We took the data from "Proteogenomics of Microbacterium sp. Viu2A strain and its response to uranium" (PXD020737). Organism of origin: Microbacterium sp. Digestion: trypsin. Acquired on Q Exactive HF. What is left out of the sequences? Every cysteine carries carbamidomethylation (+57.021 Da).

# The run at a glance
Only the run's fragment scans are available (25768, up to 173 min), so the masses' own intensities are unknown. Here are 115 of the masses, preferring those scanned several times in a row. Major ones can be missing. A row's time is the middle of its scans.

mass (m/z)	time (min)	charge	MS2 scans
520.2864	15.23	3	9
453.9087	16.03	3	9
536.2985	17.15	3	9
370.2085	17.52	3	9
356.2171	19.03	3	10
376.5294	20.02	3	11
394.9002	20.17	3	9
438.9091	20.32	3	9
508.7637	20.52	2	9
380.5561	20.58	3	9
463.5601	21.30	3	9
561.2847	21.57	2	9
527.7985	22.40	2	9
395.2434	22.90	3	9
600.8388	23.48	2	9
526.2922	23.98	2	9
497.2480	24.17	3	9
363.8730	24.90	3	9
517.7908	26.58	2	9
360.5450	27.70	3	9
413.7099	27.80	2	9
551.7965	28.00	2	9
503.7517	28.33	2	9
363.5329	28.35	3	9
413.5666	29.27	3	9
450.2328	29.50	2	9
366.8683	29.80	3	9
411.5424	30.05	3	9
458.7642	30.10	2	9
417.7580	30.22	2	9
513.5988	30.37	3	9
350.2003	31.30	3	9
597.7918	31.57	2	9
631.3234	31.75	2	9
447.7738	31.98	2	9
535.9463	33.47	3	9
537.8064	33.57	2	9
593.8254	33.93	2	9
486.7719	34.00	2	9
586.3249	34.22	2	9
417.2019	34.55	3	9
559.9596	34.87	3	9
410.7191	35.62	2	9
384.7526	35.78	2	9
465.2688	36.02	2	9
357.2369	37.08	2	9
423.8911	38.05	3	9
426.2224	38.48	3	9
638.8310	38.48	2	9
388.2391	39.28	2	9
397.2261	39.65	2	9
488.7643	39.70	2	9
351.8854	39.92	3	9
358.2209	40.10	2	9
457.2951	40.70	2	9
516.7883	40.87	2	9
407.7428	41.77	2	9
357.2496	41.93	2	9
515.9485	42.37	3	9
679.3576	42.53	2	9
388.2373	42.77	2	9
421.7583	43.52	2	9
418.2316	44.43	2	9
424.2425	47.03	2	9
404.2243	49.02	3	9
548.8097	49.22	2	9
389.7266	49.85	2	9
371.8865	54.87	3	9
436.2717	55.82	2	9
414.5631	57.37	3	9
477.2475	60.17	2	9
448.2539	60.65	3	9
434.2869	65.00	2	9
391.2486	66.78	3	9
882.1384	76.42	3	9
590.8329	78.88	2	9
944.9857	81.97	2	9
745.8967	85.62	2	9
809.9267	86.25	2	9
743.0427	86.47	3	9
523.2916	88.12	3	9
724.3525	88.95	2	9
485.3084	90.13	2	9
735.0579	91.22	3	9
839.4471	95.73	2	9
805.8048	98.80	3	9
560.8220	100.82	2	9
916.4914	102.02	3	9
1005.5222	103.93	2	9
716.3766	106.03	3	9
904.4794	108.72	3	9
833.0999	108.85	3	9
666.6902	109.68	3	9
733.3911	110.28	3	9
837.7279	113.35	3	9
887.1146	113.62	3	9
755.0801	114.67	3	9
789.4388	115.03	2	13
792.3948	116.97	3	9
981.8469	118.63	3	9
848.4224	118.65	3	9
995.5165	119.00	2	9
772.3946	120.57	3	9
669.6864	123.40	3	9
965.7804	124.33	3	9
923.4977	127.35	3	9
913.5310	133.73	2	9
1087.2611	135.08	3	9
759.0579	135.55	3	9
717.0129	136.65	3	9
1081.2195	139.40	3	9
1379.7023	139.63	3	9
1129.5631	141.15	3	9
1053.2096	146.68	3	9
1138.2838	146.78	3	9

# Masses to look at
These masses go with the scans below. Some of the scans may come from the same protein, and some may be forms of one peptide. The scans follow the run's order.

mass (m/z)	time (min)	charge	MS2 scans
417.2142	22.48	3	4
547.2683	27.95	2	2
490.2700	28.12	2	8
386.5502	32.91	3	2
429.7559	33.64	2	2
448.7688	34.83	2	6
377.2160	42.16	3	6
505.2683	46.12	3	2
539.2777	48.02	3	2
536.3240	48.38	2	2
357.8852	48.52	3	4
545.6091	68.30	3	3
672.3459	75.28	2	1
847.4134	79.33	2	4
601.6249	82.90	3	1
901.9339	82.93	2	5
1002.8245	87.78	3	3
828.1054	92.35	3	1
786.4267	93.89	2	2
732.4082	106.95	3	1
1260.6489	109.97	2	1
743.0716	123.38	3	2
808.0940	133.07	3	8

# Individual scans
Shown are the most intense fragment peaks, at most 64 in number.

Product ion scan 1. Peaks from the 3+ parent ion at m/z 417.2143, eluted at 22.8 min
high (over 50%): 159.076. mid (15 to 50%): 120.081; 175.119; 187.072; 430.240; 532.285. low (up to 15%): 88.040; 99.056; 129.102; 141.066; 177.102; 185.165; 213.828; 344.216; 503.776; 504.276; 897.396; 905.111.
Assignments:
* 175.119 = y1
* 344.216 = y5++
* 430.240 = y7++
* 503.776 = y8++
* 532.285 = y9++
* 187.072 = b2
* 88.040 = a1
* 159.076 = a2
* 120.081 = Imm-F
Best candidate: DAGFGDEVKRR, probability 0.99

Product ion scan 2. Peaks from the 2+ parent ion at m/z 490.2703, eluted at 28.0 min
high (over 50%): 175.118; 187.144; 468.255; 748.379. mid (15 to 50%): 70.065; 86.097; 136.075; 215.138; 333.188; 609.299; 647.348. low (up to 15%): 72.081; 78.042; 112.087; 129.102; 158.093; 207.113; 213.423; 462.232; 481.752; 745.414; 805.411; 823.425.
Assignments:
* 175.118 = y1
* 333.188 = y3
* 462.232 = y4
* 609.299 = y5
* 215.138 = b2
* 647.348 = b5
* 805.411 = b7
* 158.093 = y1-NH3
* 748.379 = y6-NH3
* 187.144 = a2
* 481.752 = precursor-NH3++
* 86.097 = Imm-L/I
* 112.087 = Imm-R-NH3
Best candidate: TIRFETGR, probability 0.99

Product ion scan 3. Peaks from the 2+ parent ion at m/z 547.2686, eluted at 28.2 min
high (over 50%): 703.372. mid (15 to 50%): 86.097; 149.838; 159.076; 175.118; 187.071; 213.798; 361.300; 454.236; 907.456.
Compared with scan 1, the neutral mass is about 156.10 Da lighter. Recurring here: that scan's b2 and y1. Moved by the same mass, divided by the ion's charge: scan 1's y9++ to 454.236 (y8++ here).
Assignments:
* 175.118 = y1
* 703.372 = y6
* 907.456 = y8
* 454.236 = y8++
* 187.071 = b2
* 159.076 = a2
Best candidate: DAGFGDEVKR, probability 0.90

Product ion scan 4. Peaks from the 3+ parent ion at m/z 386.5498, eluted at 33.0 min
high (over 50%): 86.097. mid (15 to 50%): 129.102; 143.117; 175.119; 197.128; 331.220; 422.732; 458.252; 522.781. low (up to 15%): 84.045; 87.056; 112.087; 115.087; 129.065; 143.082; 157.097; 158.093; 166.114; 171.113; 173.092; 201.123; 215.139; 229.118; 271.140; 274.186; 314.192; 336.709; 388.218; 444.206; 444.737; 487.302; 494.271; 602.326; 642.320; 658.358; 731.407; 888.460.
Assignments:
* 175.119 = y1
* 331.220 = y2
* 166.114 = y2++
* 888.460 = y8
* 444.737 = y8++
* 494.271 = y9++
* 522.781 = y10++
* 171.113 = b2
* 158.093 = y1-NH3
* 314.192 = y2-NH3
* 143.117 = a2
* 129.065 = AG internal
* 129.102 = GV-CO internal
* 157.097 = GV internal
* 201.123 = SL internal
* 229.118 = LD internal
* 271.140 = GVN internal
* 86.097 = Imm-L/I
* 87.056 = Imm-N
* 112.087 = Imm-R-NH3
Best candidate: IGVNAGSLDRR, probability 0.95

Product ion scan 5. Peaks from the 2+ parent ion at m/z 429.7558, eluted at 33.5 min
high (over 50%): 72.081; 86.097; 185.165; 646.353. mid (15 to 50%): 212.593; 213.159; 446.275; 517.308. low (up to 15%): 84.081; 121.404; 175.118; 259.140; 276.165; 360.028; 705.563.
Assignments:
* 175.118 = y1
* 276.165 = y2
* 446.275 = y4
* 517.308 = y5
* 646.353 = y6
* 213.159 = b2
* 259.140 = y2-NH3
* 185.165 = a2
* 72.081 = Imm-V
* 86.097 = Imm-L/I
Best candidate: VLEAGITR, probability 0.99

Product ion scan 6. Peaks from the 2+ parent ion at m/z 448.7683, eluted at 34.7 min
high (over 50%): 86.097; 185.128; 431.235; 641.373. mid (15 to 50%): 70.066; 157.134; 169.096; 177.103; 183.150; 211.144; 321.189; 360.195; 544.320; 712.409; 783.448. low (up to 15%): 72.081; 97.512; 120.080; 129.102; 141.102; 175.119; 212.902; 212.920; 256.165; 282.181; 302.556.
Assignments:
* 175.119 = y1
* 360.195 = y4
* 431.235 = y5
* 544.320 = y6
* 641.373 = y7
* 321.189 = y7++
* 712.409 = y8
* 783.448 = y9
* 185.128 = b2
* 256.165 = b3
* 157.134 = a2
* 141.102 = AP-CO internal
* 169.096 = AP internal
* 183.150 = PL-CO internal
* 211.144 = PL internal
* 282.181 = APL internal
* 70.066 = Imm-P
* 86.097 = Imm-L/I
Best candidate: IAAPLAGGAR, probability 0.99

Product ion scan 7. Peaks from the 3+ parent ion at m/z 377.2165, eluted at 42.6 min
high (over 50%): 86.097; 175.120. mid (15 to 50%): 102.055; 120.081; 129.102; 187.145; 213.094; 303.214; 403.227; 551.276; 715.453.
Assignments:
* 175.120 = y1
* 303.214 = y2
* 86.097 = Imm-L/I
* 102.055 = Imm-E
Best candidate: TTERELPKR, probability 0.90

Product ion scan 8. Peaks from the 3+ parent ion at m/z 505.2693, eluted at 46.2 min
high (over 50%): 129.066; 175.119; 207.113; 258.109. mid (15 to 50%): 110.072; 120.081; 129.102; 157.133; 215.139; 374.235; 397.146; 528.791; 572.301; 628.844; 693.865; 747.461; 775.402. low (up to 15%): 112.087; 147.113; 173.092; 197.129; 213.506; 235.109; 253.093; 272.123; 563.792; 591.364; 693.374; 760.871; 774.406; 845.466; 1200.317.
Assignments:
* 175.119 = y1
* 591.364 = y4
* 747.461 = y6
* 374.235 = y6++
* 528.791 = y9++
* 572.301 = y10++
* 628.844 = y11++
* 693.374 = y12++
* 129.066 = b2
* 258.109 = b3
* 845.466 = y7-NH3
* 563.792 = y10-NH3++
* 253.093 = HD internal
* 272.123 = DGV internal
* 397.146 = SGHD internal
* 110.072 = Imm-H
* 112.087 = Imm-R-NH3
* 120.081 = Imm-F
Best candidate: GAELSGHDGVLFRR, probability 0.99

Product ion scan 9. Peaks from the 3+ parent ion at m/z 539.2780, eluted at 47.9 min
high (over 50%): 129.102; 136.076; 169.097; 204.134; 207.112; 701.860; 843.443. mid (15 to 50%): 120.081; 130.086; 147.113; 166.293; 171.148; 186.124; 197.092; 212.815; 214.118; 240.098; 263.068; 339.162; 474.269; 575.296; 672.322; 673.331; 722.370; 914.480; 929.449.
Assignments:
* 147.113 = y1
* 204.134 = y2
* 474.269 = y5
* 701.860 = y13++
* 214.118 = b2
* 129.102 = y1-H2O
* 130.086 = y1-NH3
* 197.092 = b2-NH3
* 186.124 = a2
* 120.081 = Imm-F
Best candidate: VNPGNIREFDGNVGK, probability 0.90

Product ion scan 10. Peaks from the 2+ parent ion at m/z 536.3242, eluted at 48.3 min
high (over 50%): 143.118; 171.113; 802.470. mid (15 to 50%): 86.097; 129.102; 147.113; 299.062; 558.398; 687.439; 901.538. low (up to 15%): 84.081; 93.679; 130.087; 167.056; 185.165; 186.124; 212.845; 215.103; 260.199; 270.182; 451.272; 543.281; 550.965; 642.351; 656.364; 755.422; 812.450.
Assignments:
* 147.113 = y1
* 260.199 = y2
* 558.398 = y5
* 687.439 = y6
* 802.470 = y7
* 901.538 = y8
* 451.272 = y8++
* 171.113 = b2
* 270.182 = b3
* 812.450 = b8
* 129.102 = y1-H2O
* 130.087 = y1-NH3
* 143.118 = a2
* 186.124 = GK internal
* 215.103 = VD internal
* 84.081 = Imm-K-NH3
* 86.097 = Imm-L/I
Best candidate: GLVDEGKLIK, probability 0.99

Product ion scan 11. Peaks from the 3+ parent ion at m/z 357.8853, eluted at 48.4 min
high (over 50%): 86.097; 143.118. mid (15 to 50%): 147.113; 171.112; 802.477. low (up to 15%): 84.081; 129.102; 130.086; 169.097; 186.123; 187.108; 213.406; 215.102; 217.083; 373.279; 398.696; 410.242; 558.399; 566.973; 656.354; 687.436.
Same neutral mass as scan 10, at another charge and at about the same time. Recurring here: that scan's b2, y1, y5, y6 and y7.
Assignments:
* 147.113 = y1
* 373.279 = y3
* 558.399 = y5
* 687.436 = y6
* 802.477 = y7
* 171.112 = b2
* 129.102 = y1-H2O
* 130.086 = y1-NH3
* 143.118 = a2
* 186.123 = GK internal
* 187.108 = VD-CO internal
* 215.102 = VD internal
* 84.081 = Imm-K-NH3
* 86.097 = Imm-L/I
Best candidate: GLVDEGKLIK, probability 0.99

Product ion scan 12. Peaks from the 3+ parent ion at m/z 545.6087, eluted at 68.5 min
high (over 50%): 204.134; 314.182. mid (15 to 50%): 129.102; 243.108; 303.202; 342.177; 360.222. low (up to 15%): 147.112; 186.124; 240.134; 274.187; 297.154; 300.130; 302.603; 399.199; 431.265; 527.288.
Assignments:
* 147.112 = y1
* 204.134 = y2
* 186.124 = b2
* 129.102 = y1-H2O
* 240.134 = b3-NH3
Best candidate: GKAYHVAAAFPSACGK, probability 0.60

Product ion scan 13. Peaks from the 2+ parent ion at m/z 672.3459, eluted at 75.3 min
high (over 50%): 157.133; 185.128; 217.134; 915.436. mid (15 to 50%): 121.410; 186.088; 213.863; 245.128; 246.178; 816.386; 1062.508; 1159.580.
Assignments:
* 246.178 = y2
* 816.386 = y8
* 915.436 = y9
* 1062.508 = y10
* 1159.580 = y11
* 185.128 = b2
* 157.133 = a2
* 217.134 = PF-CO internal
* 245.128 = PF internal
Best candidate: AIPFVDEGDGPVK, probability 0.90

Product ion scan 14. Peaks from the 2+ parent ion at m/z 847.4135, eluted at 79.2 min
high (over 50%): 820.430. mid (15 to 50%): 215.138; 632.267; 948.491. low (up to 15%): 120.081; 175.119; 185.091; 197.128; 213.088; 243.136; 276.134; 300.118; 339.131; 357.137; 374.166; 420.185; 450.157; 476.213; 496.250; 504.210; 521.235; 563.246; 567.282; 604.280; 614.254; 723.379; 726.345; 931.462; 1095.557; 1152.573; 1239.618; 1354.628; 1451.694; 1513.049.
Assignments:
* 175.119 = y1
* 496.250 = y4
* 567.282 = y5
* 723.379 = y7
* 820.430 = y8
* 948.491 = y9
* 1095.557 = y10
* 1152.573 = y11
* 1239.618 = y12
* 1354.628 = y13
* 1451.694 = y14
* 726.345 = y14++
* 243.136 = b2
* 931.462 = y9-NH3
* 215.138 = a2
* 185.091 = PD-CO internal
* 213.088 = PD internal
* 276.134 = FQ internal
* 300.118 = PDS internal
* 420.185 = SGFQ internal
* 504.210 = PDSGF internal
* 632.267 = PDSGFQ internal
* 120.081 = Imm-F
Best candidate: ELPDSGFQPGVASSFR, probability 0.99

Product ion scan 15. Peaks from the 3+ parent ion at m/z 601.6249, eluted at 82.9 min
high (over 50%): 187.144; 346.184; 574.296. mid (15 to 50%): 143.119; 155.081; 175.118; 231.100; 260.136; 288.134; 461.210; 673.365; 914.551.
Assignments:
* 175.118 = y1
* 346.184 = y3
* 461.210 = y4
* 574.296 = y5
* 673.365 = y6
* 155.081 = GP internal
* 231.100 = TE internal
Best candidate: MEGPEITATEAVLDNGR, probability 0.90

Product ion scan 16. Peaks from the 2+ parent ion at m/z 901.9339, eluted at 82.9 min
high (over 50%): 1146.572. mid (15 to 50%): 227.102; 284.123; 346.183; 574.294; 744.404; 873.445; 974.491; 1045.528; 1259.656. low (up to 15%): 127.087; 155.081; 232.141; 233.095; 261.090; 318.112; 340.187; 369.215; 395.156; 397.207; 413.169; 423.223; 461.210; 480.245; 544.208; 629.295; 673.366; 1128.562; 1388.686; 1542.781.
Same neutral mass as scan 15, in a different charge state and at about the same time. Recurring here: scan 15's y3, y4, y5 and y6.
Assignments:
* 232.141 = y2
* 346.183 = y3
* 461.210 = y4
* 574.294 = y5
* 673.366 = y6
* 744.404 = y7
* 873.445 = y8
* 974.491 = y9
* 1045.528 = y10
* 1146.572 = y11
* 1259.656 = y12
* 1542.781 = y15
* 261.090 = b2
* 318.112 = b3
* 544.208 = b5
* 1128.562 = y11-H2O
* 233.095 = a2
* 127.087 = GP-CO internal
* 155.081 = GP internal
* 227.102 = PE internal
* 284.123 = EGP internal
* 340.187 = PEI internal
* 397.207 = GPEI internal
* 413.169 = EGPE internal
Best candidate: MEGPEITATEAVLDNGR, probability 0.99

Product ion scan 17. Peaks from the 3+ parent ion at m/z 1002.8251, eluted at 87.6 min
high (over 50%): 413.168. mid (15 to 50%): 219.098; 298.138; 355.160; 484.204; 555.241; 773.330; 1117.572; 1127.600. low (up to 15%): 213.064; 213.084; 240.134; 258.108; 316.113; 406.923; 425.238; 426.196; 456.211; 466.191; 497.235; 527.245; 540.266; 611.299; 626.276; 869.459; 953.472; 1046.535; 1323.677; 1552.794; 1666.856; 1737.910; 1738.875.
Assignments:
* 219.098 = y2
* 773.330 = y8
* 1127.600 = b10
* 1666.856 = b15
* 1737.910 = b16
* 869.459 = b16++
* 1046.535 = b20++
* 1117.572 = b22++
* 240.134 = APA internal
* 258.108 = AAD internal
* 298.138 = PAE internal
* 316.113 = AED internal
* 355.160 = DAPA internal
* 413.168 = PAED internal
* 425.238 = PVLD internal
* 426.196 = PAADA internal
* 484.204 = PAEDA internal
* 497.235 = PAADAA internal
* 540.266 = PVLDD internal
* 555.241 = PAEDAA internal
Best candidate: IDDRGKLSLEPVLDDAPAADAAPAEDAAAE, probability 0.60

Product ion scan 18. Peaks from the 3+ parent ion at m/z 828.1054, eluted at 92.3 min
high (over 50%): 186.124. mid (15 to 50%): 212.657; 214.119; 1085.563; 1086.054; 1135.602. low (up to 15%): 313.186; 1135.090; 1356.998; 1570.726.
Assignments:
* 1085.563 = y9
* 1135.090 = y21++
* 214.119 = b2
* 313.186 = b3
* 186.124 = a2
Best candidate: NVVGGLNLEEALTSRDNINGQLR, probability 0.60

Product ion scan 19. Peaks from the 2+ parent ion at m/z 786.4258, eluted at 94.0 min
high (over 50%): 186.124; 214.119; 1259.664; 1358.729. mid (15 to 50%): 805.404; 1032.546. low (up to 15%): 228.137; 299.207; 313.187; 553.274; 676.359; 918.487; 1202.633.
Assignments:
* 676.359 = y6
* 805.404 = y7
* 918.487 = y8
* 1032.546 = y9
* 1202.633 = y11
* 1259.664 = y12
* 1358.729 = y13
* 214.119 = b2
* 313.187 = b3
* 186.124 = a2
Best candidate: NVVGGLNLEEALTSR, probability 0.99

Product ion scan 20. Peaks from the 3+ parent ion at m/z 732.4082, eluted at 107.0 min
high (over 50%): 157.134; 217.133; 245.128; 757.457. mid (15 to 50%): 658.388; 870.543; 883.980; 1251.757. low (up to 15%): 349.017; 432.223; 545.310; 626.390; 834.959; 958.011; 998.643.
Assignments:
* 432.223 = y3
* 545.310 = y4
* 658.388 = y5
* 757.457 = y6
* 870.543 = y7
* 998.643 = y8
* 1251.757 = y11
* 626.390 = y11++
* 883.980 = y16++
* 157.134 = a2
* 217.133 = PF-CO internal
* 245.128 = PF internal
Best candidate: AIPFVDEGDGPVKLVLIQER, probability 0.90

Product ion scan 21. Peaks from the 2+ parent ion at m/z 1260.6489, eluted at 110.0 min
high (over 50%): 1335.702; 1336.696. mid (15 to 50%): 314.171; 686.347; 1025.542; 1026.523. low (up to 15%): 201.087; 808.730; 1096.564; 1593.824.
Assignments:
* 686.347 = y6
* 1025.542 = y9
* 1096.564 = y10
* 1335.702 = y13
* 201.087 = b2
* 314.171 = b3
* 1336.696 = y13 isotope
Best candidate: AELIEATEAGSLPAAAPLEFSAAYK, probability 0.90

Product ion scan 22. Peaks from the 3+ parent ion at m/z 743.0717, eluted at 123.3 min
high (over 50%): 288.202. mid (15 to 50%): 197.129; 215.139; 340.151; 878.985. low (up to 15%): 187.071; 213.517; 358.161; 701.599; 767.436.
Assignments:
* 288.202 = y2
* 767.436 = y7
* 878.985 = y15++
* 358.161 = b3
* 340.151 = b3-H2O
* 215.139 = a2
Best candidate: ELDITDLEVYRLPGPLDLR, probability 0.60

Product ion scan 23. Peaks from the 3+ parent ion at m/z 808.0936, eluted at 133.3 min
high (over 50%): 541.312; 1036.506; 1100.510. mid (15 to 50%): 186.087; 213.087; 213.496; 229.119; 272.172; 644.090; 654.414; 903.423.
Assignments:
* 272.172 = y2
* 541.312 = y5
* 1100.510 = y10
* 654.414 = b6
* 1036.506 = y10-CH4SO
* 186.087 = NA internal
* 213.087 = PD internal
* 229.119 = ID internal
Best candidate: LTILNVLNAAIDAPDEM[Oxidation]APTAPR, probability 0.60

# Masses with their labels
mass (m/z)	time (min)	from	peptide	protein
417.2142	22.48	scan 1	DAGFGDEVKRR	gatA
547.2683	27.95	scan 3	DAGFGDEVKR	gatA
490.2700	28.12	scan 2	TIRFETGR	pnp
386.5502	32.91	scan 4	IGVNAGSLDRR	ispG
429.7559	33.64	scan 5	VLEAGITR	hutI
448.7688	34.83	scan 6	IAAPLAGGAR	AAA family ATPase (A0AAD3X890)
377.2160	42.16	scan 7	TTERELPKR	a variant or close relative of Glutamate synthase subunit beta (A0ACD4BB32)
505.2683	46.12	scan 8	GAELSGHDGVLFRR	dapD
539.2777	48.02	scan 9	VNPGNIREFDGNVGK	ispG
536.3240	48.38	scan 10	GLVDEGKLIK	pckG
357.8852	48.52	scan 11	GLVDEGKLIK	pckG
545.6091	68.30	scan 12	GKAYHVAAAFPSACGK (uncertain)	pckG, if the peptide is right
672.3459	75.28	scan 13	AIPFVDEGDGPVK	Alpha/beta hydrolase (A0ACD4B3A5)
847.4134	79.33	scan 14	ELPDSGFQPGVASSFR	gatA
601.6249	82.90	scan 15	MEGPEITATEAVLDNGR	pnp
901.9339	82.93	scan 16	MEGPEITATEAVLDNGR	pnp
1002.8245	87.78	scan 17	IDDRGKLSLEPVLDDAPAADAAPAEDAAAE (uncertain)	pnp, if the peptide is right
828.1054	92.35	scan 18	NVVGGLNLEEALTSRDNINGQLR (uncertain)	Paraslipin (A0A4Y4B724), if the peptide is right
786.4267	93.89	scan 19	NVVGGLNLEEALTSR	Paraslipin (A0A4Y4B724)
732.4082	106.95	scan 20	AIPFVDEGDGPVKLVLIQER	Alpha/beta hydrolase (A0ACD4B3A5)
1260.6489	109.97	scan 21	AELIEATEAGSLPAAAPLEFSAAYK	pnp
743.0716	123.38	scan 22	ELDITDLEVYRLPGPLDLR (uncertain)	ppk, if the peptide is right
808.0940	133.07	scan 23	LTILNVLNAAIDAPDEM[Oxidation]APTAPR (uncertain)	pnp, if the peptide is right

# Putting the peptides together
- Scans 1, 3 and 14: 3 peptides of Glutamyl-tRNA(Gln) amidotransferase subunit A (gatA, A0AAD3X4W2, Microbacterium maritypicum). These scans cover residues 271-286 and 355-365 of its 505 residues.
- Scans 2, 15, 16 and 21: 3 peptides of Polyribonucleotide nucleotidyltransferase (pnp, A0A4Y4B6L8, Microbacterium maritypicum). These scans cover residues 1-17, 22-29 and 315-339 of its 758 residues. Scans 17 and 23 may belong here too.
- Scans 4 and 9: 2 peptides of Flavodoxin-dependent (E)-4-hydroxy-3-methylbut-2-enyl-diphosphate synthase (ispG, A0ACD4B218, Microbacterium maritypicum). These scans cover residues 116-130 and 144-154 of its 383 residues.
- Scans 13 and 20: 2 peptides of Alpha/beta hydrolase (NMQ05_11985, A0ACD4B3A5, Microbacterium maritypicum). These scans cover residues 13-32 of its 191 residues.